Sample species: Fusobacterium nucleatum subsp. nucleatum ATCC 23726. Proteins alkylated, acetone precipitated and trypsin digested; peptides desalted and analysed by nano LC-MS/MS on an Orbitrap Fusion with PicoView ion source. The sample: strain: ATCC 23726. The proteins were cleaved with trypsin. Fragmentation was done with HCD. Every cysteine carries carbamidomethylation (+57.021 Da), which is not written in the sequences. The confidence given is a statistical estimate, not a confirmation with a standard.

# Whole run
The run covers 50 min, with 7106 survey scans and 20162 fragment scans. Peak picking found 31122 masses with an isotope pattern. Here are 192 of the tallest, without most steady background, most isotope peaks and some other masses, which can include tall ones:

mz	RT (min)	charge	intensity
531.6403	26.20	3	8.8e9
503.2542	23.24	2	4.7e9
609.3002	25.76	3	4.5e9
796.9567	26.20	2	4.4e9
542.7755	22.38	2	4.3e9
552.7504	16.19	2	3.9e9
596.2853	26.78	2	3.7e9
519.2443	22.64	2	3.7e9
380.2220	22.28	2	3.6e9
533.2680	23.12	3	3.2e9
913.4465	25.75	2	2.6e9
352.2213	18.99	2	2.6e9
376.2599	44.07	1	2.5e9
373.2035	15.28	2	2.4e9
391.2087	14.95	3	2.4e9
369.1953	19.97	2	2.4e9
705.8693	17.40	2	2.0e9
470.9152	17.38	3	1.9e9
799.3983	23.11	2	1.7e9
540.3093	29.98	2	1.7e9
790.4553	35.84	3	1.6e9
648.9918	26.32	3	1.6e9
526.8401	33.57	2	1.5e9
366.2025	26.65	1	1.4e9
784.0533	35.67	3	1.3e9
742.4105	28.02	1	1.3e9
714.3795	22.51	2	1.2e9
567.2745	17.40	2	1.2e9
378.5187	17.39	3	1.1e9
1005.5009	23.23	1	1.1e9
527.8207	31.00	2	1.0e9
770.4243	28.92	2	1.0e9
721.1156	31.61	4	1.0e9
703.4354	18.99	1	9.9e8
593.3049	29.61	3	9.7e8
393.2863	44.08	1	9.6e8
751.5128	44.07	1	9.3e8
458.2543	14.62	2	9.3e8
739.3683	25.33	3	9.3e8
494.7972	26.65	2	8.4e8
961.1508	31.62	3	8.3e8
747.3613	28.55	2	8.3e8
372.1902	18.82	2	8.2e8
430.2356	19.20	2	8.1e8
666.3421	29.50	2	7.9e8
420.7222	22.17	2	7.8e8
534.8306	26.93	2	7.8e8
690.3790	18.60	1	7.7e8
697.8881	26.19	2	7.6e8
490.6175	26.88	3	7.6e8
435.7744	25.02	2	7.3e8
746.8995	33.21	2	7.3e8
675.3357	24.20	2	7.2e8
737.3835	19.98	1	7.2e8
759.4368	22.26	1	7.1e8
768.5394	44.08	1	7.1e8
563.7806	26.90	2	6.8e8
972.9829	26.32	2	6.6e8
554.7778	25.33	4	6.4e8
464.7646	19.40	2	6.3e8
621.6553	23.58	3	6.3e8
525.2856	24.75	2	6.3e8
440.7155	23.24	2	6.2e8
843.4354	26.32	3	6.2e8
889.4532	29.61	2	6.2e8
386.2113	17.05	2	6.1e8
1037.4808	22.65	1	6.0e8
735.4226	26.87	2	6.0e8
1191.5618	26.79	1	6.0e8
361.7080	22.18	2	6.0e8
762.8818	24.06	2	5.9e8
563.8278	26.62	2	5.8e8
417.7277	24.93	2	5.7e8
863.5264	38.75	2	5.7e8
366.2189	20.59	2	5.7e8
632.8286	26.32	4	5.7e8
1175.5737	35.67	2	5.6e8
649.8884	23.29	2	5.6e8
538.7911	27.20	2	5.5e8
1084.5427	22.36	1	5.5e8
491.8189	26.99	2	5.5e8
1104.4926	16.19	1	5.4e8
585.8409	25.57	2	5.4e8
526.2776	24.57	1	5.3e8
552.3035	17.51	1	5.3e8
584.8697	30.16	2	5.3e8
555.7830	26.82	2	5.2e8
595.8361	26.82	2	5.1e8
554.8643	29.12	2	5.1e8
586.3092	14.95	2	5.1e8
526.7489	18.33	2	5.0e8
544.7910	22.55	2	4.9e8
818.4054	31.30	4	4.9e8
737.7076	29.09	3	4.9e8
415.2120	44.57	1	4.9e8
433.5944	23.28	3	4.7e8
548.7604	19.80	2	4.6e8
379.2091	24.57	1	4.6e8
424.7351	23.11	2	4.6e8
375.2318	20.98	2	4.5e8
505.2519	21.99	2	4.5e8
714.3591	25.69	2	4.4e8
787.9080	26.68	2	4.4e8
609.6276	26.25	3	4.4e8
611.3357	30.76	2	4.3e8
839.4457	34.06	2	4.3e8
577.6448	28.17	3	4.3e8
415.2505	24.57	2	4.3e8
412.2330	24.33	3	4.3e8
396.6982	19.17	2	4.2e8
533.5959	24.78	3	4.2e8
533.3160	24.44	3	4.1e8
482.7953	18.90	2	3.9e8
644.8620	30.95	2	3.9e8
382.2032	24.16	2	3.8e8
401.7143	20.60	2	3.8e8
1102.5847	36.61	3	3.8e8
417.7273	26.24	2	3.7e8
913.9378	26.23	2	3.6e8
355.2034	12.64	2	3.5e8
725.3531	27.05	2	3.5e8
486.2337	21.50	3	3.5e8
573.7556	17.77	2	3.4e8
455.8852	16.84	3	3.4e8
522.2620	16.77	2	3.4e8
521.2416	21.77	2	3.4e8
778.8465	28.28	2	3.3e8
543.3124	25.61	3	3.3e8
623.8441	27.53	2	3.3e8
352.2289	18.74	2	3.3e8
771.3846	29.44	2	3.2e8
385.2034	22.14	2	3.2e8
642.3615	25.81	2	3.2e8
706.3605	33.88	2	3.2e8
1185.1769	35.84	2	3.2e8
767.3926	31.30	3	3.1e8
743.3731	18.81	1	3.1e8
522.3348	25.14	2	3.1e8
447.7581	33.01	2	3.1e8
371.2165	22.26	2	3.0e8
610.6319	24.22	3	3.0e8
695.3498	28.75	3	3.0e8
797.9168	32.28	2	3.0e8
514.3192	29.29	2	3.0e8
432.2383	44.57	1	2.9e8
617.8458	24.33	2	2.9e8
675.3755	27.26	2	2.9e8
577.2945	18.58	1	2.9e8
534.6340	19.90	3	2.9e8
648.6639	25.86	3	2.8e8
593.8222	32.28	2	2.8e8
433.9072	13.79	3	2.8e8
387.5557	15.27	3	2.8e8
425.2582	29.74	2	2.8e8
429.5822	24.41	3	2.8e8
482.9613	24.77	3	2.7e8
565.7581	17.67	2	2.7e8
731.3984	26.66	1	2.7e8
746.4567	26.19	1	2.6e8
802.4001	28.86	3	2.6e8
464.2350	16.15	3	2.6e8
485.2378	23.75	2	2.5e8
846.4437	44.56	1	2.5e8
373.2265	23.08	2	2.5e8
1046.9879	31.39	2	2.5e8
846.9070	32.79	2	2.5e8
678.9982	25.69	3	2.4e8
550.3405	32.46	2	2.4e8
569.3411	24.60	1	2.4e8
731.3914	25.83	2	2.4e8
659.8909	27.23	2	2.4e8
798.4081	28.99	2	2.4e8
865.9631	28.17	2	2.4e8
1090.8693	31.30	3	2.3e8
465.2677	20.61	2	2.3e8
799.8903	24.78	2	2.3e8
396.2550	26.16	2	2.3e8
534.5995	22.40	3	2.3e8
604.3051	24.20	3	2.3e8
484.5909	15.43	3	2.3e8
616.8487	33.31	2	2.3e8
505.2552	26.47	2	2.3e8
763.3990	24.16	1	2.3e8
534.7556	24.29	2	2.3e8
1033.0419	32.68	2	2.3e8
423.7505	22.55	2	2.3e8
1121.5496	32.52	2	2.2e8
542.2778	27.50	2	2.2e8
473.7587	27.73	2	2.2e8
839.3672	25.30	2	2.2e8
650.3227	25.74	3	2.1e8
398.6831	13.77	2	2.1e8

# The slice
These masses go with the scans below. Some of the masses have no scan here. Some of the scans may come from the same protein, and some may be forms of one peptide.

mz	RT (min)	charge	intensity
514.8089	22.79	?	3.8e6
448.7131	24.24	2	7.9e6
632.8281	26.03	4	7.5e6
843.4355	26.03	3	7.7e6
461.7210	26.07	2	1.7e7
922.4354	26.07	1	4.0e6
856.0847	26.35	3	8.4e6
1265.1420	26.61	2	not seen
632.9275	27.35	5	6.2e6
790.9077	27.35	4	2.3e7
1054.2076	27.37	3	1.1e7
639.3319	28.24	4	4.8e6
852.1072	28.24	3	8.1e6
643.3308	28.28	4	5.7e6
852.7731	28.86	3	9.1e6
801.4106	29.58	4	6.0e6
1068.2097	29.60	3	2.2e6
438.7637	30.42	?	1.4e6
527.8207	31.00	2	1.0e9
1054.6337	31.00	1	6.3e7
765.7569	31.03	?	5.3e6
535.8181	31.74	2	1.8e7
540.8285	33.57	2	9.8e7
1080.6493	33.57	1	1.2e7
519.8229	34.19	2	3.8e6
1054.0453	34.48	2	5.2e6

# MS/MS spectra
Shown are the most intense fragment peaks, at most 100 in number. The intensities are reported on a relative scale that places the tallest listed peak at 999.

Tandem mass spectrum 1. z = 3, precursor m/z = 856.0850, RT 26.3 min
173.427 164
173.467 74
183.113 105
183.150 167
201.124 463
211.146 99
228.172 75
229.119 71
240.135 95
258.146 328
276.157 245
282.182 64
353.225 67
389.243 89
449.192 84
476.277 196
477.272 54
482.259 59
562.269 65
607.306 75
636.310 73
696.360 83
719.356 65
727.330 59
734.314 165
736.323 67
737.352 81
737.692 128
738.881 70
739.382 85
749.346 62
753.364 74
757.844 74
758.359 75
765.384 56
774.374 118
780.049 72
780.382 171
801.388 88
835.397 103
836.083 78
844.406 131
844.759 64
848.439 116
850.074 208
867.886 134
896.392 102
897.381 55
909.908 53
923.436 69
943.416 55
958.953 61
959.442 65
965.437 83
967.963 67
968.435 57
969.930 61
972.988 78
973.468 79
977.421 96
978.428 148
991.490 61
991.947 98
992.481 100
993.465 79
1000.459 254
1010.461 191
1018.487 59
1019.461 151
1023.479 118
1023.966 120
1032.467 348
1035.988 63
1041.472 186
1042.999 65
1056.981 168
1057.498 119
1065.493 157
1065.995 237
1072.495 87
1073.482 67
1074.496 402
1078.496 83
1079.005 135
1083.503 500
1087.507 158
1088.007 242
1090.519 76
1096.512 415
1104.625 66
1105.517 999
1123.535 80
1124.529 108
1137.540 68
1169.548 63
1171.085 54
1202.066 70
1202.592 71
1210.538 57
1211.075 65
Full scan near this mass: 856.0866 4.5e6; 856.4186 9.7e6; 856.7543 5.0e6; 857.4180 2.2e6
Peak assignments: y2 +EK (276.157); y4 +TV (476.277); y9 (1104.625); y10^2 +E[+37.9469] (636.310); y12^2 +EN (757.844); y17^2 (1000.459); y18^2 +I (1056.981); y19^2 +P (1105.517); y19^3 (737.352); y20^2 +K (1169.548); y20^3 (780.049); b2 +EV (229.119); b19^2 (1096.512); y2-H2O (258.146); y17-NH3^2 (991.947); b16-NH3^2 (923.436); b19-H2O^2 (1087.507); b19-NH3^2 (1088.007); b20-NH3^2 (1137.540); b21-NH3^2 (1202.066); a2 (201.124); parent-H2O^3 (850.074); int PIA (282.182); int PIAAE (482.259); y19^3 M+1 (737.692); y20^3 M+1 (780.382)
First choice: EVKPIAAEVDENERFPVETVEK and a calcium ion in place of two protons (+37.947 Da), position not fixed by the fragments
Assignment confidence: 40%
Lower-ranked matches: something unlisted (60%)
From: Acyl-CoA dehydrogenase, C-terminal domain protein (bcd2, D5RDU9), if the peptide is right

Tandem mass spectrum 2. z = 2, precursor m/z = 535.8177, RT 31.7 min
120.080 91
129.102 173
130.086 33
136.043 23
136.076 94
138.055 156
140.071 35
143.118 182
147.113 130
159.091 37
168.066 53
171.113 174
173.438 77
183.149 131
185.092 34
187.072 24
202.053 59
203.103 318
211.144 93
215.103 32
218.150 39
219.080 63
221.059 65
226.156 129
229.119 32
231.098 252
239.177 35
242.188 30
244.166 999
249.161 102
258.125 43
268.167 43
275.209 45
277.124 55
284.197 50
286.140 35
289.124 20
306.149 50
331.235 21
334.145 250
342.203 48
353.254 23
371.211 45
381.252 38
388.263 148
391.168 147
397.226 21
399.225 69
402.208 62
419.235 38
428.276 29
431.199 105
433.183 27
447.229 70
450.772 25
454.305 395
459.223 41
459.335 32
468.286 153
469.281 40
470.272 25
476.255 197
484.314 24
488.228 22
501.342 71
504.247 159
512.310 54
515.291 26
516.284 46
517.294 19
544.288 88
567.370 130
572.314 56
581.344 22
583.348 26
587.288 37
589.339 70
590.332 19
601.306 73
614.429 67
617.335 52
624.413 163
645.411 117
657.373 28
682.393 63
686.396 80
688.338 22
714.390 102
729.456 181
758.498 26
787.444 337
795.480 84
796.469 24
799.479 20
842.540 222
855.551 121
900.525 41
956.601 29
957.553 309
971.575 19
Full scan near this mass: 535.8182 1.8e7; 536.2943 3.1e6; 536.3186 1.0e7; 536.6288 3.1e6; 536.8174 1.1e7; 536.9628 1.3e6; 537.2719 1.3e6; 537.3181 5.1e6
Peak assignments: y1 +K (147.113); y2 +P (244.166); y4 +PI (454.305); y6 +GI (624.413); y7 +M[+31.9898] (787.444); y8 +I (900.525); y8^2 (450.772); y9 +G (957.553); b2 +IG (171.113); b3 +I (284.197); b4 +M[+31.9898] (447.229); b5 +G (504.247); b6 +I (617.335); b7 +P (714.390); y1-H2O (129.102); y1-NH3 (130.086); y2-H2O (226.156); a2 (143.118); a4 (419.235); a5 (476.255); a6 (589.339); a7 (686.396); int GIP (268.167); int GIM[+31.9898] (334.145); int GIPI (381.252); int GIM[+31.9898]G (391.168); int M[+31.9898]GIP (431.199)
First choice: IGIM[+31.9898]GIPIPK
Assignment confidence: 90%
From: Acyl-CoA dehydrogenase, C-terminal domain protein (bcd2, D5RDU9)

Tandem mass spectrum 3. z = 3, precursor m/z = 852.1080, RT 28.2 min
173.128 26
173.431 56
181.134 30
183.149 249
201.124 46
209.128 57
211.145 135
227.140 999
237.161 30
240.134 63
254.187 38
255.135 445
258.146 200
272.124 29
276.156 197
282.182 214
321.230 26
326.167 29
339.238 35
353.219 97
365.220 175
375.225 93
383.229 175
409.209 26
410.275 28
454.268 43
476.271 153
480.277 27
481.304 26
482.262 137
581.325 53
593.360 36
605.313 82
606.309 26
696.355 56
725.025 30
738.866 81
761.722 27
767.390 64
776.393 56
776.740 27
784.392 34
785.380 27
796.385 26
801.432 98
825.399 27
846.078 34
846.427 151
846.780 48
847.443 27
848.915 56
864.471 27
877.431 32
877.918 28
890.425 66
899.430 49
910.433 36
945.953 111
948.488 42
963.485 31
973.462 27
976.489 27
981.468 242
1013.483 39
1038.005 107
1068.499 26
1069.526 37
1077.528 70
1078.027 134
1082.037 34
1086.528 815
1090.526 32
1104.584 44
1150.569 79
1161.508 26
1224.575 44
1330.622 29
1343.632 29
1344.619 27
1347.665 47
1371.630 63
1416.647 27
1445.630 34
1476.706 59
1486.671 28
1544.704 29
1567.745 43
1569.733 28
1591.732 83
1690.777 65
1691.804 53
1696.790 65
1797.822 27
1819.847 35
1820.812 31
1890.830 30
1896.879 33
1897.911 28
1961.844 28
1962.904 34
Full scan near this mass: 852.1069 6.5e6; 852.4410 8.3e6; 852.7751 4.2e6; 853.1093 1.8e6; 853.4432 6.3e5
Peak assignments: y2 +EK (276.156); y3 +V (375.225); y4 +T (476.271); y5 +E (605.313); y7 +PV (801.432); y8 +F (948.488); y9 +R (1104.584); y11 +NE (1347.665); y12 +E (1476.706); y12^2 (738.866); y13 +D (1591.732); y13^2 (796.385); y15 +EV (1819.847); y15^2 (910.433); y16^2 +A (945.953); y17^2 +A (981.468); y18^2 +I (1038.005); y19^2 +P (1086.528); y20^2 +K (1150.569); y20^3 (767.390); b2 +[+26.0157]-EV (255.135); b3 +K (383.229); b4 +P (480.277); b5 +I (593.360); b8 +AAE (864.471); b15^2 (877.431); b19^2 (1090.526); y2-H2O (258.146); y7-NH3 (784.392); y19-H2O^2 (1077.528); y19-NH3^2 (1078.027); b3-H2O (365.220); b8-NH3 (847.443); b19-NH3^2 (1082.037); a2 (227.140); parent-H2O^3 (846.078); parent-NH3^3 (846.427); int PVE (326.167); int KPI (339.238); int KPIA (410.275); int PIAAEV (581.325)
First choice: [+26.0157]-EVKPIAAEVDENERFPVETVEK
Assignment confidence: 85%
Lower-ranked matches: something unlisted (15%)
From: Acyl-CoA dehydrogenase, C-terminal domain protein (bcd2, D5RDU9)

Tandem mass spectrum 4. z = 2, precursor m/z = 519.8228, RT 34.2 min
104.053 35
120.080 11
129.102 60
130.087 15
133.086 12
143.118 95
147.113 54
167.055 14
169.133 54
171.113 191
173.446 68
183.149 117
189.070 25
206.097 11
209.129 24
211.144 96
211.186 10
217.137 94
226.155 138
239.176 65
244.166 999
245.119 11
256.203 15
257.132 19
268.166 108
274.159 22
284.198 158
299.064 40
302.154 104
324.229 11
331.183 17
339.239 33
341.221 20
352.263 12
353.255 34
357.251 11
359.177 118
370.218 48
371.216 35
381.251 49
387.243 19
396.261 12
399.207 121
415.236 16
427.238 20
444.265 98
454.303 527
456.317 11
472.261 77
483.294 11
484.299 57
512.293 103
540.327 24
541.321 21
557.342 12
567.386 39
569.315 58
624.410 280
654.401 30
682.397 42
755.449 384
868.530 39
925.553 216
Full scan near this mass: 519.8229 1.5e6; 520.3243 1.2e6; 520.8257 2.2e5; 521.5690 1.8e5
Against scan 2, this peptide measures about 31.99 Da lighter. Shared peaks include that scan's b2, b3, y1, y2, y4 and y6. Moved by the same mass: scan 2's b4 to 415.236, b5 to 472.261, b7 to 682.397, y7 to 755.449, y8 to 868.530.
Peak assignments: y1 +K (147.113); y2 +P (244.166); y3 +I (357.251); y4 +P (454.303); y5 +I (567.386); y6 +G (624.410); y7 +M (755.449); y8 +I (868.530); y9 +G (925.553); b2 +IG (171.113); b3 +I (284.198); b4 +M (415.236); b5 +G (472.261); b7 +IP (682.397); y1-H2O (129.102); y1-NH3 (130.087); y2-H2O (226.155); y3-H2O (339.239); a2 (143.118); a3 (256.203); a4 (387.243); a5 (444.265); a7 (654.401); int IP-CO (183.149); int MG (189.070); int IP (211.144); int GIP (268.166); int GIM (302.154); int IPI (324.229); int GIMG (359.177); int GIPI (381.251); int MGIP (399.207); imm(M) (104.053)
First choice: IGIMGIPIPK
Assignment confidence: 99%
From: Acyl-CoA dehydrogenase, C-terminal domain protein (bcd2, D5RDU9)

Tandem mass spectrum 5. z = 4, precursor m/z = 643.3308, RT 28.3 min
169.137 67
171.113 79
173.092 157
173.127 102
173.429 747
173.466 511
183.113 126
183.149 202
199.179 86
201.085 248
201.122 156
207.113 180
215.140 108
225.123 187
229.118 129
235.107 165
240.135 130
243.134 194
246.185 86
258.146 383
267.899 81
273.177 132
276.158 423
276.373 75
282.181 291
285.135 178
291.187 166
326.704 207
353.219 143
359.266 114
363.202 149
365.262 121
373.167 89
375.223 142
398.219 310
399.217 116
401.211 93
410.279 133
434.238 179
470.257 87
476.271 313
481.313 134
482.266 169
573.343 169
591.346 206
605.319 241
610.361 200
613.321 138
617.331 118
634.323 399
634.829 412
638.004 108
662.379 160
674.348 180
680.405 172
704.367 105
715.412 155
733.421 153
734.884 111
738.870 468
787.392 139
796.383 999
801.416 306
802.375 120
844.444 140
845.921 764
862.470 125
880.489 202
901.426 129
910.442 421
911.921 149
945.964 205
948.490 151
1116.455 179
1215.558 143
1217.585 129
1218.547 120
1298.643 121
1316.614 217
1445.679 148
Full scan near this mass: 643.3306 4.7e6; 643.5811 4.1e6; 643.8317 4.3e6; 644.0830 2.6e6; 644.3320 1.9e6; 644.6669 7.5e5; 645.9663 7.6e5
Compared with scan 3, this peptide measures about 15.99 Da heavier. Recurring here: scan 3's y3, y4, y5, y8, y12^2, y13^2, y15^2 and y16^2. Moved by the same mass: that scan's b3 to 399.217.
Peak assignments: y2 +EK (276.158); y3 +V (375.223); y4 +T (476.271); y5 +E (605.319); y8 +FPV (948.490); y10^2 +ER (617.331); y11^2 +N (674.348); y12^2 +E (738.870); y13^2 +D (796.383); y14^2 +V (845.921); y15^2 +E (910.442); y16^2 +A (945.964); b3 +[+42.0106]-EVK (399.217); b6 +PIA (680.405); b8 +AE (880.489); y2-H2O (258.146); y13-H2O^2 (787.392); y15-H2O^2 (901.426); b5-H2O (591.346); b6-H2O (662.379); b7-H2O (733.421); b8-H2O (862.470); a2 (243.134); int PIA (282.181); int PIAA (353.219); int KPIA (410.279); int PIAAE (482.266)
First choice: [+42.0106]-EVKPIAAEVDENERFPVETVEK
Assignment confidence: 75%
Lower-ranked matches: EVK[+42.0106]PIAAEVDENERFPVETVEK (15%)
From: Acyl-CoA dehydrogenase, C-terminal domain protein (bcd2, D5RDU9)

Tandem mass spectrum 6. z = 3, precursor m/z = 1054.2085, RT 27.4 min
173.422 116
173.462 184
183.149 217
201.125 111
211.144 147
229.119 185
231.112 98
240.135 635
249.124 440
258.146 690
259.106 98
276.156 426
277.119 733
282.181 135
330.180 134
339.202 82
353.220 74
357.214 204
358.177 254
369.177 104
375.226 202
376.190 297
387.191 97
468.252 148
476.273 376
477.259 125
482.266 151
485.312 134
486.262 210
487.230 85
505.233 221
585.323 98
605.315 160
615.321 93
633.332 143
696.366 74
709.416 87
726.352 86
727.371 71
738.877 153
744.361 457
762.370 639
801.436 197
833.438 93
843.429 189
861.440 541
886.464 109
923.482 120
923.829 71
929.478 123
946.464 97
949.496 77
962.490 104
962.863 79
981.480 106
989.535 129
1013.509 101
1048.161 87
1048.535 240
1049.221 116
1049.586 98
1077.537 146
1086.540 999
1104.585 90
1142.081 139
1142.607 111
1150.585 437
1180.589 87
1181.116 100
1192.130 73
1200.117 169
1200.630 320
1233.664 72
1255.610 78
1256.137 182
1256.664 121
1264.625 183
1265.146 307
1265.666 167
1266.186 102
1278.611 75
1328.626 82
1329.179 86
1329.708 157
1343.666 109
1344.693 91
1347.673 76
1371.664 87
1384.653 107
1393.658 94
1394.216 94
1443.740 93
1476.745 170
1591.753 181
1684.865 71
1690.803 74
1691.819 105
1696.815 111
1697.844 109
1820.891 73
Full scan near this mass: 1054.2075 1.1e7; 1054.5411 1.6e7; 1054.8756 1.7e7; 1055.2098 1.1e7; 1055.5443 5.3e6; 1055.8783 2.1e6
Relative to scan 3, the neutral mass is about 606.30 Da heavier. Recurring here: that scan's y7, y9, y11, y12^2, y13, y17^2, y19^2 and y20^2. Moved by the same mass, divided by the ion's charge: scan 3's b2 to 861.440 (b7 here), b3 to 989.535 (b8 here), b15^2 to 1180.589 (b20^2 here).
Peak assignments: y2 +EK (276.156); y3 +V (375.226); y4 +T (476.273); y5 +E (605.315); y7 +PV (801.436); y9 +RF (1104.585); y10 +E (1233.664); y11 +N (1347.673); y12 +E (1476.745); y12^2 (738.877); y13 +D (1591.753); y14 +V (1690.803); y17^2 +AAE (981.480); y19^2 +PI (1086.540); y20^2 +K (1150.585); y21^2 +V (1200.117); y22^2 +E (1264.625); b2 +EF (277.119); b3 +V (376.190); b4 +E (505.233); b5 +K (633.332); b6 +E (762.370); b7 +V (861.440); b8 +K (989.535); b15 (1684.865); b20^2 (1180.589); y2-H2O (258.146); y3-H2O (357.214); y19-H2O^2 (1077.537); y20-NH3^2 (1142.081); y22-NH3^2 (1256.137); b2-H2O (259.106); b3-H2O (358.177); b5-H2O (615.321); b6-H2O (744.361); b7-H2O (843.429); b8-H2O^2 (486.262); b13-NH3^2 (727.371); a2 (249.124); a7 (833.438); parent-NH3^3 (1048.535); int PI-CO (183.149); int TV (201.125); int PI (211.144); int VE (229.119); int PIA (282.181); int PIAA (353.220); int EKE-H2O (369.177); int EKE (387.191); int PIAAE (482.266); int KEVK (485.312); y14 M+1 (1691.819)
First choice: EFVEKEVKPIAAEVDENERFPVETVEK
Assignment confidence: 99%
From: Acyl-CoA dehydrogenase, C-terminal domain protein (bcd2, D5RDU9)

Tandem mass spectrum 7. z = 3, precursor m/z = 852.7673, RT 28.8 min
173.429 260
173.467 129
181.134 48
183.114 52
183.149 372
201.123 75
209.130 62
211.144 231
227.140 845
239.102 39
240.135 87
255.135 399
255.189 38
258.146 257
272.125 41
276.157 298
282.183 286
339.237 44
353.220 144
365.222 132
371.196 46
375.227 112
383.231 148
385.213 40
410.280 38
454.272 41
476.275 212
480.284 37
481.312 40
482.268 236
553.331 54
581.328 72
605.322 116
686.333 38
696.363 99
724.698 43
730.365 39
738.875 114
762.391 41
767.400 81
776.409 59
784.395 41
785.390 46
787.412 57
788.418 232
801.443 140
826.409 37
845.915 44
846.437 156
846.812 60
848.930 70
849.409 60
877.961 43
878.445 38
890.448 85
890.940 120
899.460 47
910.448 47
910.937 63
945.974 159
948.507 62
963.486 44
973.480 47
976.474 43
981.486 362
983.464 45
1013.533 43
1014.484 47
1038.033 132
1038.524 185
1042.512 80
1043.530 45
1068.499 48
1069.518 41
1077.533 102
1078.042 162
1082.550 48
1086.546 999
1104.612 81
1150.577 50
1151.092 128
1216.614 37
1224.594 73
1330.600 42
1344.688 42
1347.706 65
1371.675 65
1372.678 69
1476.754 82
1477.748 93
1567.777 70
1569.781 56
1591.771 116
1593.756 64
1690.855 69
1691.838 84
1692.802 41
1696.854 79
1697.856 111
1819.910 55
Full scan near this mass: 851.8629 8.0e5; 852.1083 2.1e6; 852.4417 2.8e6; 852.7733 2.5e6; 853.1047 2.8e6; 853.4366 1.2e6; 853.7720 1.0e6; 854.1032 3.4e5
Compared with scan 3, the neutral mass is about 1.98 Da heavier. Recurring here: that scan's y5, y7, y8, y12^2, y15^2, y16^2, y17^2 and y19^2. Shifted by that mass: scan 3's b3 to 385.213.
Peak assignments: y2 +EK (276.157); y3 +V (375.227); y4 +T (476.275); y5 +E (605.322); y7 +PV (801.443); y8 +F (948.507); y9 +R (1104.612); y11 +NE (1347.706); y12 +E (1476.754); y12^2 (738.875); y13 +D (1591.771); y14 +V (1690.855); y14^2 (845.915); y15 +E (1819.910); y15^2 (910.448); y16^2 +A (945.974); y17^2 +A (981.486); y18^2 +I (1038.033); y19^2 +P (1086.546); b3 +EVK[+27.9949] (385.213); b4 +P (482.268); b15^2 (878.445); y2-H2O (258.146); y10-NH3 (1216.614); y12-NH3^2 (730.365); y19-H2O^2 (1077.533); y19-NH3^2 (1078.042); b19-H2O^2 (1082.550); a2 (201.123); a4 (454.272); int AAE (272.125); int PIA (282.183); int VK[+27.9949]P (353.220); int AAEV (371.196); y12 M+1 (1477.748)
First choice: EVK[+27.9949]PIAAEVDENERFPVETVEK
Assignment confidence: 85%
Lower-ranked matches: something unlisted (15%)
From: Acyl-CoA dehydrogenase, C-terminal domain protein (bcd2, D5RDU9)

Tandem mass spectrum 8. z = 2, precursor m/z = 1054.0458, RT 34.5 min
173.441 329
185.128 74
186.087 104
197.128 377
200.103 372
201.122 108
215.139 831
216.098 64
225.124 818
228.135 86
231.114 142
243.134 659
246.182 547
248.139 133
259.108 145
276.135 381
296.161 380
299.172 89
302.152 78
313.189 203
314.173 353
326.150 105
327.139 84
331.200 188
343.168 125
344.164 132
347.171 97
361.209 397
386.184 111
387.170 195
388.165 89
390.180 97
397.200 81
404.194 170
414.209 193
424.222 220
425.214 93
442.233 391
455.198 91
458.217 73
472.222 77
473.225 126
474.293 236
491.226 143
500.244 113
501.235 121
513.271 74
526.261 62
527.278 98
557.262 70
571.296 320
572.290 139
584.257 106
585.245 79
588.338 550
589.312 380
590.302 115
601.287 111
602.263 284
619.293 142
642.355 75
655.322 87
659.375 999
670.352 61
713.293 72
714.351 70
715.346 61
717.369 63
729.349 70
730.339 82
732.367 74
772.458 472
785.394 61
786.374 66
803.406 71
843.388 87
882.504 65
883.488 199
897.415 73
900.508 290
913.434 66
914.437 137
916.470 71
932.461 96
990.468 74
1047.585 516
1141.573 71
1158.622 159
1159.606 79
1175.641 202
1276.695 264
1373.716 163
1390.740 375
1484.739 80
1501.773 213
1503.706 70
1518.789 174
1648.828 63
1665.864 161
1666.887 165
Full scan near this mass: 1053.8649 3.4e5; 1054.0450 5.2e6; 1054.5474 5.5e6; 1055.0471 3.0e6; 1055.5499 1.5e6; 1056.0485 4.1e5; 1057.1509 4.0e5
Peak assignments: y2 +VK (246.182); y3 +D (361.209); y4 +L (474.293); y5 +N (588.338); y6 +A (659.375); y7 +I (772.458); y8 +Q (900.508); y9 +F (1047.585); y10 +Q (1175.641); y11 +T (1276.695); y12 +N (1390.740); y13 +Q (1518.789); y14 +F (1665.864); b2 +[+27.9949]-TL (243.134); b3 +A (314.173); b4 +Q (442.233); b6 +FQ (717.369); b8 +NT (932.461); y6-NH3 (642.355); y8-H2O (882.504); y8-NH3 (883.488); y10-NH3 (1158.622); y12-NH3 (1373.716); y14-NH3 (1648.828); b2-H2O (225.124); b3-H2O (296.161); b4-H2O (424.222); b5-H2O (571.296); b8-H2O (914.437); a2 (215.139); int LA (185.128); int AN (186.087); int AQ (200.103); int NT (216.098); int NL (228.135); int QF-CO (248.139); int QF (276.135); int IAN (299.172); int LAQ (313.189); int AQF (347.171); int FQN (390.180); int QFQ (404.194); int FQNT (491.226)
First choice: [+27.9949]-TLAQFQNTQFQIANLDVK
Assignment confidence: 55%
Lower-ranked matches: T[+27.9949]LAQFQNTQFQIANLDVK (20%); something unlisted (25%)
From: a variant or close relative of Acyl-CoA dehydrogenase, C-terminal domain protein (bcd2, D5RDU9), if the peptide is right

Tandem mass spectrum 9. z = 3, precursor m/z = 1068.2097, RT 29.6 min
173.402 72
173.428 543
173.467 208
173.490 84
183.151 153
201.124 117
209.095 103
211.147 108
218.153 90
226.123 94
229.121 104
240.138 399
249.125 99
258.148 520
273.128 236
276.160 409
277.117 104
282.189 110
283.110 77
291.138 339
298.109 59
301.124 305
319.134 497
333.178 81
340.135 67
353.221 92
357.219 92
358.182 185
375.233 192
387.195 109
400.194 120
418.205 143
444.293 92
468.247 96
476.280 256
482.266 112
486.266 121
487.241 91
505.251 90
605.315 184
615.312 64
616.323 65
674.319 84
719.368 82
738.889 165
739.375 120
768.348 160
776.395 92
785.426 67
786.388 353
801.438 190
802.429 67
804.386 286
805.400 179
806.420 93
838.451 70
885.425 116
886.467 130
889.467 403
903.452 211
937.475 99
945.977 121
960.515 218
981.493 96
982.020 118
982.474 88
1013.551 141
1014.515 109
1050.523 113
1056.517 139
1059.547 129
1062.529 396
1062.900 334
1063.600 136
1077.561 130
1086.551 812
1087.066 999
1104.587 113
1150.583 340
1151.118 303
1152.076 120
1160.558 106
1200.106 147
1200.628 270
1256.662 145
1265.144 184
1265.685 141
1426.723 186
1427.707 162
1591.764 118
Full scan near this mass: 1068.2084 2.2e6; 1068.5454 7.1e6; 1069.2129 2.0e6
Peak assignments: y2 +EK (276.160); y3 +V (375.233); y4 +T (476.280); y5 +E (605.315); y7 +PV (801.438); y9 +RF (1104.587); y13 (1591.764); y16^2 +AEV (945.977); y17^2 +A (981.493); y19^2 +PI (1086.551); y20^2 +K (1150.583); y21^2 +V (1200.106); b2 +[+42.0106]-EF (319.134); b3 +V (418.205); b6 +EKE (804.386); b7 +V (903.452); b14^2 (806.420); y2-H2O (258.148); y3-H2O (357.219); y19-H2O^2 (1077.561); b2-H2O (301.124); b3-H2O (400.194); b7-H2O (885.425); b8-H2O (1013.551); b8-NH3 (1014.515); a2 (291.138); parent-NH3^3 (1062.529); int PIAA (353.221); int PIAAE (482.266)
First choice: [+42.0106]-EFVEKEVKPIAAEVDENERFPVETVEK
Assignment confidence: 35%
Lower-ranked matches: something unlisted (65%)
From: Acyl-CoA dehydrogenase, C-terminal domain protein (bcd2, D5RDU9), if the peptide is right

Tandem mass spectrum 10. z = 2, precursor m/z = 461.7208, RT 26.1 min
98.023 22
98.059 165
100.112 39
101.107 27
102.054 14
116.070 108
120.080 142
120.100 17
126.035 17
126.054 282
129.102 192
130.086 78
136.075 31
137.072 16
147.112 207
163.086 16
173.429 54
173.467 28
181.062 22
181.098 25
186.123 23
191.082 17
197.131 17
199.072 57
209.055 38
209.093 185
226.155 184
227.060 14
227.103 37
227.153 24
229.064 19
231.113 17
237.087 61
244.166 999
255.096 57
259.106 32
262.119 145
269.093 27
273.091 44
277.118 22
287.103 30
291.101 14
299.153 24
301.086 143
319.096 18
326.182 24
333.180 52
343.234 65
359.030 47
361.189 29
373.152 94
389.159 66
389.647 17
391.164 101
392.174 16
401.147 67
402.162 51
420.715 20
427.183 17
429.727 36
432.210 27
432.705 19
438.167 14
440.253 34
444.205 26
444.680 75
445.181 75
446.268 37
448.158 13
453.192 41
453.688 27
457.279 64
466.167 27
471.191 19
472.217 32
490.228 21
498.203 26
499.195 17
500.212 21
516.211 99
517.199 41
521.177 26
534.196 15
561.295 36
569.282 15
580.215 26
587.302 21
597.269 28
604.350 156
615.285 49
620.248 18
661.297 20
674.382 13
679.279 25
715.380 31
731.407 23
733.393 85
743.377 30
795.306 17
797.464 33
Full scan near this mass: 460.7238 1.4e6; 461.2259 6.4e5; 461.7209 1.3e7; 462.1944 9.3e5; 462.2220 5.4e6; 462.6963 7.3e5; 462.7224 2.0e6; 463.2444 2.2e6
Peak assignments: y1 +K (147.112); y2 +P (244.166); y3 +V (343.234); y4 +N (457.279); y5 +F (604.350); y6 +E (733.393); b2 +[+42.0106]-M[+15.9949]E (319.096); b3 +F (466.167); b4 +N (580.215); b5 +V (679.279); y1-H2O (129.102); y1-NH3 (130.086); y2-H2O (226.155); y4-NH3 (440.253); y6-H2O (715.380); b2-H2O (301.086); b3-H2O (448.158); b4-CH4SO (516.211); a2 (291.101); a3 (438.167); parent-CH4SO^2 (429.727); int FNV (361.189); int EFN-H2O (373.152); int EFN (391.164); imm(K) (101.107); imm(E) (102.054); imm(F) (120.080)
First choice: [+42.0106]-M[+15.9949]EFNVPK
Assignment confidence: 99%
From: Acyl-CoA dehydrogenase, C-terminal domain protein (bcd2, D5RDU9)

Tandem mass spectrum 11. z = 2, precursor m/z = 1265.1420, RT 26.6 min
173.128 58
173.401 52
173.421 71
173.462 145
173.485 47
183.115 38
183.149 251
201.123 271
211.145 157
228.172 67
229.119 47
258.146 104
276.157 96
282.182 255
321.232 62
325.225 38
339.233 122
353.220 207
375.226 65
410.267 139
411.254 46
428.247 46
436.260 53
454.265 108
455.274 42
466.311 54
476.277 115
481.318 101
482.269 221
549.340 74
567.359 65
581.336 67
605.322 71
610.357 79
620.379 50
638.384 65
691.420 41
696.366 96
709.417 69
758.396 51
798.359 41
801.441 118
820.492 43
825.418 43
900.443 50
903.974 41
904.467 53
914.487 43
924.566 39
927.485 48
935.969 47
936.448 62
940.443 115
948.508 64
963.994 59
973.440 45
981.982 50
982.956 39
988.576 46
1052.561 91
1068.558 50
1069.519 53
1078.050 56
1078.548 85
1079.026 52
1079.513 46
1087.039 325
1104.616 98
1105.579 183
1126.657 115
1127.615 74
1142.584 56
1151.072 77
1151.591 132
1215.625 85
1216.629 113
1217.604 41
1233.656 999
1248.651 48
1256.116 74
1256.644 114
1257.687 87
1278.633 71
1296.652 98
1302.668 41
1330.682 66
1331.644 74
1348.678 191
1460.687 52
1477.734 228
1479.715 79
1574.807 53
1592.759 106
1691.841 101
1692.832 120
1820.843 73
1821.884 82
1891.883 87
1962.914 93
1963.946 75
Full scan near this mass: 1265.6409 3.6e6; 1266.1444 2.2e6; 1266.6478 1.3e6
Relative to scan 3, the neutral mass is about 25.03 Da lighter. The peaks in common include scan 3's y2, y3, y4, y5, y7 and y8.
Peak assignments: y2 +EK (276.157); y3 +V (375.226); y4 +T (476.277); y5 +E (605.322); y7 +PV (801.441); y8 +F (948.508); y9 +R (1104.616); y10 +E (1233.656); y11 +N[+0.9840] (1348.678); y12 +E (1477.734); y13 +D (1592.759); y14 +V (1691.841); y15 +E (1820.843); y16 +A (1891.883); y17 +A (1962.914); y17^2 (981.982); y19^2 +PI (1087.039); y20^2 +K (1151.072); b2 +EV (229.119); b4 +KP (454.265); b5 +I (567.359); b6 +A (638.384); b7 +A (709.417); b10 +EVD (1052.561); b12 +EN[+0.9840] (1296.652); b19^2 (1078.050); y2-H2O (258.146); y10-H2O (1215.625); y10-NH3 (1216.629); y11-H2O (1330.682); y11-NH3 (1331.644); y12-NH3 (1460.687); y17-NH3^2 (973.440); y19-NH3^2 (1078.548); y20-NH3^2 (1142.584); b4-H2O (436.260); b5-H2O (549.340); b6-H2O (620.379); b7-H2O (691.420); b12-H2O (1278.633); b16-H2O^2 (904.467); b19-NH3^2 (1069.519); a2 (201.123); parent-H2O^2 (1256.116); parent-NH3^2 (1256.644); int PI-CO (183.149); int PI (211.145); int VK (228.172); int PIA (282.182); int VKP (325.225); int PIAA (353.220); int PIAAEV (581.336); y14 M+1 (1692.832)
First choice: EVKPIAAEVDEN[+0.9840]ERFPVETVEK
Assignment confidence: 99%
From: Acyl-CoA dehydrogenase, C-terminal domain protein (bcd2, D5RDU9)

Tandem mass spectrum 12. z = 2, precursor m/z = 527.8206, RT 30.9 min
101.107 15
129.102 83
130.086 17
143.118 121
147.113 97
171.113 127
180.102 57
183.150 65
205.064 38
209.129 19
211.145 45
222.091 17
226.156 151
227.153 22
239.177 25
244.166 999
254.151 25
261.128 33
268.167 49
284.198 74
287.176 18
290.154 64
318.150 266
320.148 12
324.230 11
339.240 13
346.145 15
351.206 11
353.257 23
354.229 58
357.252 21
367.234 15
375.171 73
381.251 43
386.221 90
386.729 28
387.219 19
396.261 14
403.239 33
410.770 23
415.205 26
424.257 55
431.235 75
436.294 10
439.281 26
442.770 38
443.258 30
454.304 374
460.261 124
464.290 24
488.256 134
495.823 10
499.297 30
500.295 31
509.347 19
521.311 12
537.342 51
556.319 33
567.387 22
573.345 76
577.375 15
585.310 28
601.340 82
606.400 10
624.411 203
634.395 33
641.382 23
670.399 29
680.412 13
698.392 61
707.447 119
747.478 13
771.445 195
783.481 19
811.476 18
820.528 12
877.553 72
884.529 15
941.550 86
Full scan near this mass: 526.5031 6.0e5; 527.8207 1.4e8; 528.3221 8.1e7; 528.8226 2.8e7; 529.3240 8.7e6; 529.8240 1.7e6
Relative to scan 4, the neutral mass is about 16.00 Da heavier. Recurring here: scan 4's b2, b3, y1, y2, y3, y4, y5 and y6. Shifted by that mass: scan 4's b4 to 431.235, b5 to 488.256, b7 to 698.392, y7 to 771.445, y8 to 884.529.
Peak assignments: y1 +K (147.113); y2 +P (244.166); y3 +I (357.252); y4 +P (454.304); y5 +I (567.387); y6 +G (624.411); y7 +M[+15.9949] (771.445); y8 +I (884.529); y8^2 (442.770); y9 +G (941.550); b2 +IG (171.113); b3 +I (284.198); b4 +M[+15.9949] (431.235); b5 +G (488.256); b6 +I (601.340); b7 +P (698.392); b8 +I (811.476); y1-H2O (129.102); y1-NH3 (130.086); y2-H2O (226.156); y3-H2O (339.240); y4-H2O (436.294); y7-CH4SO (707.447); y8-CH4SO (820.528); y8-CH4SO^2 (410.770); y9-CH4SO (877.553); b4-CH4SO (367.234); b5-CH4SO (424.257); b6-CH4SO (537.342); b7-CH4SO (634.395); b8-CH4SO (747.478); a2 (143.118); a4 (403.239); a5 (460.261); a6 (573.345); a7 (670.399); a8 (783.481); parent-CH4SO^2 (495.823); int IP-CO (183.150); int M[+15.9949]G (205.064); int IP (211.145); int IM[+15.9949] (261.128); int GIP (268.167); int GIM[+15.9949] (318.150); int IPI (324.230); int GIM[+15.9949]G (375.171); int GIPI (381.251); int M[+15.9949]GIP (415.205); imm(K) (101.107)
First choice: IGIM[+15.9949]GIPIPK
Assignment confidence: 99%
From: Acyl-CoA dehydrogenase, C-terminal domain protein (bcd2, D5RDU9)

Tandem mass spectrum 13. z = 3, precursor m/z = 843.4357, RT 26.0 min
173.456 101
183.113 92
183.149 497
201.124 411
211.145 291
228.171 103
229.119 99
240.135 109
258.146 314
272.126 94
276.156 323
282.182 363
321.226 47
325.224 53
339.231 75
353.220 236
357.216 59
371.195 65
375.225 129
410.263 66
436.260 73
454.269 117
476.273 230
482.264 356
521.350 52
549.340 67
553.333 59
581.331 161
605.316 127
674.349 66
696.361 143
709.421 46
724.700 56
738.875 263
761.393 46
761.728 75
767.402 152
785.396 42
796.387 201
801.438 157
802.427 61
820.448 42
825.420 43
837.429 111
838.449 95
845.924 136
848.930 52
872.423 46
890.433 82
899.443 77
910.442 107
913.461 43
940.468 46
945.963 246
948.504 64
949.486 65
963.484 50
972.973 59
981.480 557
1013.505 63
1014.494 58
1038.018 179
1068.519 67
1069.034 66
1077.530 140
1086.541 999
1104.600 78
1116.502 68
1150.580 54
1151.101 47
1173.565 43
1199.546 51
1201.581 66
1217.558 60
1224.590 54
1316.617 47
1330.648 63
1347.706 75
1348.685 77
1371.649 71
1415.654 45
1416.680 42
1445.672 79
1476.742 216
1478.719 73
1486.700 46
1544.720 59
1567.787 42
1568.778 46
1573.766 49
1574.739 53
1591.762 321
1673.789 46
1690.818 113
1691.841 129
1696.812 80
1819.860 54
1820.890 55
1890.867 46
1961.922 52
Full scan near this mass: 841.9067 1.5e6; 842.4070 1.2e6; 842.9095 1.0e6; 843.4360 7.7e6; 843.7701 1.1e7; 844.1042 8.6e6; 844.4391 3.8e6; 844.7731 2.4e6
Compared with scan 11, this peptide measures about 0.98 Da lighter. Recurring here: scan 11's b7, y2, y3, y4, y5, y7, y8 and y9. Moved by the same mass: that scan's y11 to 1347.706, y12 to 1476.742, y13 to 1591.762, y15 to 1819.860, y17 to 1961.922.
Peak assignments: y2 +EK (276.156); y3 +V (375.225); y4 +T (476.273); y5 +E (605.316); y7 +PV (801.438); y8 +F (948.504); y9 +R (1104.600); y11 +NE (1347.706); y11^2 (674.349); y12 +E (1476.742); y12^2 (738.875); y13 +D (1591.762); y13^2 (796.387); y14 +V (1690.818); y14^2 (845.924); y15 +E (1819.860); y15^2 (910.442); y16^2 +A (945.963); y17 +A (1961.922); y17^2 (981.480); y18^2 +I (1038.018); y19^2 +P (1086.541); y19^3 (724.700); y20^2 +K (1150.580); y20^3 (767.402); b2 +EV (229.119); b3 +K (357.216); b4 +P (454.269); b7 +IAA (709.421); b19^2 (1077.530); y2-H2O (258.146); y11-NH3 (1330.648); y13-H2O (1573.766); y13-NH3 (1574.739); y14-NH3 (1673.789); y17-NH3^2 (972.973); b4-H2O (436.260); b5-H2O (549.340); b8-H2O (820.448); b19-H2O^2 (1068.519); b19-NH3^2 (1069.034); a2 (201.124); parent-H2O^3 (837.429); int PI-CO (183.149); int PI (211.145); int VK (228.171); int AAE (272.126); int PIA (282.182); int VKP (325.224); int PIAA (353.220); int AAEV (371.195); int PIAAE (482.264); int PIAAEV (581.331)
First choice: EVKPIAAEVDENERFPVETVEK
Assignment confidence: 99%
From: Acyl-CoA dehydrogenase, C-terminal domain protein (bcd2, D5RDU9)

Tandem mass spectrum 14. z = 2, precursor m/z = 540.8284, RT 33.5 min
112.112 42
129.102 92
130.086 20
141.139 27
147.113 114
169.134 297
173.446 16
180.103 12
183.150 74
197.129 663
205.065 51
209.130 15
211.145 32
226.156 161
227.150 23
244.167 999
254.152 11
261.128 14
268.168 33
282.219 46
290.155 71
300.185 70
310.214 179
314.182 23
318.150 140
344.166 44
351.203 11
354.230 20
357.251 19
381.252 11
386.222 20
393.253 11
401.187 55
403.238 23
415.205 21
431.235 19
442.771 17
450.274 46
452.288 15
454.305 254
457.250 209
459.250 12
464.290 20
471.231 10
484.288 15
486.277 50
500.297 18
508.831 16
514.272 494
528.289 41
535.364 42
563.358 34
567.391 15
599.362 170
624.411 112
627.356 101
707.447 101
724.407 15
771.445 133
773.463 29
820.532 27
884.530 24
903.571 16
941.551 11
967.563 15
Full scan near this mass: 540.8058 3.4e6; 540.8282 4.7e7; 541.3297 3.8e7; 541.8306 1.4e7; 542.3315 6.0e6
Relative to scan 12, this peptide measures about 26.02 Da heavier. Shared peaks include that scan's y3, y4, y5, y6, y7, y8, y8^2 and y9. Shifted by that mass: that scan's b2 to 197.129, b3 to 310.214, b4 to 457.250, b5 to 514.272, b6 to 627.356.
Peak assignments: y1 +K (147.113); y2 +P (244.167); y3 +I (357.251); y4 +P (454.305); y5 +I (567.391); y6 +G (624.411); y7 +M[+15.9949] (771.445); y8 +I (884.530); y8^2 (442.771); y9 +G (941.551); b2 +[+26.0157]-IG (197.129); b3 +I (310.214); b4 +M[+15.9949] (457.250); b5 +G (514.272); b6 +I (627.356); b7 +P (724.407); y1-H2O (129.102); y1-NH3 (130.086); y2-H2O (226.156); y7-CH4SO (707.447); y8-CH4SO (820.532); b4-CH4SO (393.253); b5-CH4SO (450.274); b6-CH4SO (563.358); a1 (112.112); a2 (169.134); a3 (282.219); a5 (486.277); a6 (599.362); parent-CH4SO^2 (508.831); int IP-CO (183.150); int M[+15.9949]G (205.065); int IP (211.145); int IM[+15.9949] (261.128); int GIP (268.168); int GIM[+15.9949] (318.150); int GIPI (381.252); int M[+15.9949]GIP (415.205); int IM[+15.9949]GI (431.235)
First choice: [+26.0157]-IGIM[+15.9949]GIPIPK
Assignment confidence: 85%
Lower-ranked matches: something unlisted (15%)
From: Acyl-CoA dehydrogenase, C-terminal domain protein (bcd2, D5RDU9)

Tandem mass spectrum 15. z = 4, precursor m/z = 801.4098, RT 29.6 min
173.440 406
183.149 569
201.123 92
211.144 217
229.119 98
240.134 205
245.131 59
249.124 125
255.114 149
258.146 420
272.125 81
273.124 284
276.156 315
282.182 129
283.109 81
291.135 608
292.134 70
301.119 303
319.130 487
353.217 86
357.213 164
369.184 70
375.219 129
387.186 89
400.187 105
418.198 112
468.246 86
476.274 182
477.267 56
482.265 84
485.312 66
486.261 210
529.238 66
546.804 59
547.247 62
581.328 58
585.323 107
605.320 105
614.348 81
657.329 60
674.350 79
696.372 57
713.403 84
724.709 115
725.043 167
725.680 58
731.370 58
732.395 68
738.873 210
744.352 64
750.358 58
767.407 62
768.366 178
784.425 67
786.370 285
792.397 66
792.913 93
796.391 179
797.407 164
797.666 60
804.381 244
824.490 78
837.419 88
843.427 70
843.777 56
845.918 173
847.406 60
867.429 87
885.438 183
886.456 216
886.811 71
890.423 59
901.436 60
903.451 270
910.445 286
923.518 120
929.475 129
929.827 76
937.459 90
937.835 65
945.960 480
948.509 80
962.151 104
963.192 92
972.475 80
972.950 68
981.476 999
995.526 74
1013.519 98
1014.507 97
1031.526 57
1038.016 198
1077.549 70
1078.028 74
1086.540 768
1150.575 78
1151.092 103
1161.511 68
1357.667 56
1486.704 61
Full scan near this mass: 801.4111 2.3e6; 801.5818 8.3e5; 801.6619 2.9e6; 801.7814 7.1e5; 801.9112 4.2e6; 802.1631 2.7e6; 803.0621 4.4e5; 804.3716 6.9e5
Compared with scan 6, the neutral mass is about 42.01 Da heavier. Shared peaks include that scan's y2, y3, y4, y5, y12^2, y17^2, y19^2 and y20^2. Shifted by that mass: scan 6's b2 to 319.130, b3 to 418.198, b4 to 547.247, b6 to 804.381, b7 to 903.451.
Peak assignments: y2 +EK (276.156); y3 +V (375.219); y4 +T (476.274); y5 +E (605.320); y8 +FPV (948.509); y11^2 +NER (674.350); y12^2 +E (738.873); y13^2 +D (796.391); y14^2 +V (845.918); y15^2 +E (910.445); y16^2 +A (945.960); y17^2 +A (981.476); y18^2 +I (1038.016); y19^2 +P (1086.540); y19^3 (724.709); y20^2 +K (1150.575); y20^3 (767.407); y22^3 +EV (843.427); y25^3 +VEK (962.151); b2 +[+42.0106]-EF (319.130); b3 +V (418.198); b4 +E (547.247); b6 +KE (804.381); b7 +V (903.451); b8 +K (1031.526); b17^3 (657.329); y2-H2O (258.146); y3-H2O (357.213); y14-NH3^2 (837.419); y15-H2O^2 (901.436); y16-NH3^2 (937.459); y17-H2O^2 (972.475); y17-NH3^2 (972.950); y19-H2O^2 (1077.549); y19-NH3^2 (1078.028); b2-H2O (301.119); b3-H2O (400.187); b4-H2O (529.238); b6-H2O (786.370); b7-H2O (885.438); b8-H2O (1013.519); b8-NH3 (1014.507); a2 (291.135); int PI-CO (183.149); int TV (201.123); int PI (211.144); int VE (229.119); int FP (245.131); int AAE (272.125); int PIA (282.182); int PIAA (353.217); int EKE (387.186); int PIAAE (482.265); int KEVK (485.312); int PIAAEV (581.328); y19^3 M+1 (725.043)
First choice: [+42.0106]-EFVEKEVKPIAAEVDENERFPVETVEK
Assignment confidence: 80%
Lower-ranked matches: something unlisted (20%)
From: Acyl-CoA dehydrogenase, C-terminal domain protein (bcd2, D5RDU9), if the peptide is right

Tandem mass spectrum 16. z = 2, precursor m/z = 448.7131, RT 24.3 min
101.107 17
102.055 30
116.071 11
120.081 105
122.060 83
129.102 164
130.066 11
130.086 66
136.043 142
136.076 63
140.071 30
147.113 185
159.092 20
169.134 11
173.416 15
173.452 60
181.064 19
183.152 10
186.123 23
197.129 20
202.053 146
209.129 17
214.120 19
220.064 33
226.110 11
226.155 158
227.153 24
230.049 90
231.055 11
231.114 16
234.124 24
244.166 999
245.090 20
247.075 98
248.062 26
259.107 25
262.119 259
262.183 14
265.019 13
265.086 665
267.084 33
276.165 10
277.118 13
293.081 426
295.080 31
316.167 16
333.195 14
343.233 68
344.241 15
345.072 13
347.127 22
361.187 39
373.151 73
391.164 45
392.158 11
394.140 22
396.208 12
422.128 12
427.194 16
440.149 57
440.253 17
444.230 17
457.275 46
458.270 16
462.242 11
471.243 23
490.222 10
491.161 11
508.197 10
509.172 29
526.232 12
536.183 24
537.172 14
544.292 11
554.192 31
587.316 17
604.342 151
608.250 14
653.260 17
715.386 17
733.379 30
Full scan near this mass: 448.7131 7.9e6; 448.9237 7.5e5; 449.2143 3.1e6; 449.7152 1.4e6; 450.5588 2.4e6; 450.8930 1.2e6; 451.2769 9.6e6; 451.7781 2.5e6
Relative to scan 10, the neutral mass is about 26.02 Da lighter. Shared peaks include that scan's y1, y2, y3, y4 and y5. Shifted by that mass: scan 10's b2 to 293.081, b3 to 440.149, b4 to 554.192, b5 to 653.260.
Peak assignments: y1 +K (147.113); y2 +P (244.166); y3 +V (343.233); y4 +N (457.275); y5 +F (604.342); b2 +M[+31.9898]E (293.081); b3 +F (440.149); b4 +N (554.192); b5 +V (653.260); y1-H2O (129.102); y1-NH3 (130.086); y2-H2O (226.155); y4-NH3 (440.253); y5-NH3 (587.316); b4-H2O (536.183); a1 (136.043); a2 (265.086); int VP-CO (169.134); int NV-CO (186.123); int VP (197.129); int NV (214.120); int FN-CO (234.124); int EF-H2O (259.107); int FN (262.119); int EF (277.118); int FNV (361.187); int EFN-H2O (373.151); int EFN (391.164); imm(K) (101.107); imm(E) (102.055); imm(F) (120.081)
First choice: M[+31.9898]EFNVPK
Assignment confidence: 90%
From: Acyl-CoA dehydrogenase, C-terminal domain protein (bcd2, D5RDU9)

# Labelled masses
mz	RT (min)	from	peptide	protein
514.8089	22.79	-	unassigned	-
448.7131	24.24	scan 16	M[+31.9898]EFNVPK	bcd2
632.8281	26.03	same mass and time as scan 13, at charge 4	EVKPIAAEVDENERFPVETVEK	bcd2
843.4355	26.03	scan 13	EVKPIAAEVDENERFPVETVEK	bcd2
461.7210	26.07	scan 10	[+42.0106]-M[+15.9949]EFNVPK	bcd2
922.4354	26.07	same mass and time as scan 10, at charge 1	[+42.0106]-M[+15.9949]EFNVPK	bcd2
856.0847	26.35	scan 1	EVKPIAAEVDENERFPVETVEK with a calcium ion in place of two protons (+37.947 Da); the site is not settled (only a guess)	bcd2, if the peptide is right
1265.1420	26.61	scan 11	EVKPIAAEVDEN[+0.9840]ERFPVETVEK	bcd2
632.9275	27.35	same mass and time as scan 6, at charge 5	EFVEKEVKPIAAEVDENERFPVETVEK	bcd2
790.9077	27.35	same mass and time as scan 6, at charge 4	EFVEKEVKPIAAEVDENERFPVETVEK	bcd2
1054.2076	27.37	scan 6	EFVEKEVKPIAAEVDENERFPVETVEK	bcd2
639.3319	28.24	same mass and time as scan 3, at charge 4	[+26.0157]-EVKPIAAEVDENERFPVETVEK	bcd2
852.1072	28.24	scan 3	[+26.0157]-EVKPIAAEVDENERFPVETVEK	bcd2
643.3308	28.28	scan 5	[+42.0106]-EVKPIAAEVDENERFPVETVEK (site uncertain)	bcd2
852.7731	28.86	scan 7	EVK[+27.9949]PIAAEVDENERFPVETVEK	bcd2
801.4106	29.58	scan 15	[+42.0106]-EFVEKEVKPIAAEVDENERFPVETVEK (uncertain)	bcd2, if the peptide is right
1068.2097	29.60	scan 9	[+42.0106]-EFVEKEVKPIAAEVDENERFPVETVEK (only a guess)	bcd2, if the peptide is right
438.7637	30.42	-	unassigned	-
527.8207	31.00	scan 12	IGIM[+15.9949]GIPIPK	bcd2
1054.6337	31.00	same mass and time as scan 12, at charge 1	IGIM[+15.9949]GIPIPK	bcd2
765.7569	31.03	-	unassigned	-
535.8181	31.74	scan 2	IGIM[+31.9898]GIPIPK	bcd2
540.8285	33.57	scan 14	[+26.0157]-IGIM[+15.9949]GIPIPK	bcd2
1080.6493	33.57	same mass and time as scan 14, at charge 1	[+26.0157]-IGIM[+15.9949]GIPIPK	bcd2
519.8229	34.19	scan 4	IGIMGIPIPK	bcd2
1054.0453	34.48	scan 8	[+27.9949]-TLAQFQNTQFQIANLDVK (uncertain)	a variant or close relative of bcd2, if the peptide is right

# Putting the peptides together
- Scans 2, 3, 4, 5, 6, 7, 10, 11, 12, 13, 14 and 16: 4 peptides of Acyl-CoA dehydrogenase, C-terminal domain protein (bcd2, D5RDU9). These scans cover residues 1-7, 18-44 and 48-57 of its 381 residues. Scans 1, 8, 9 and 15 may belong here too.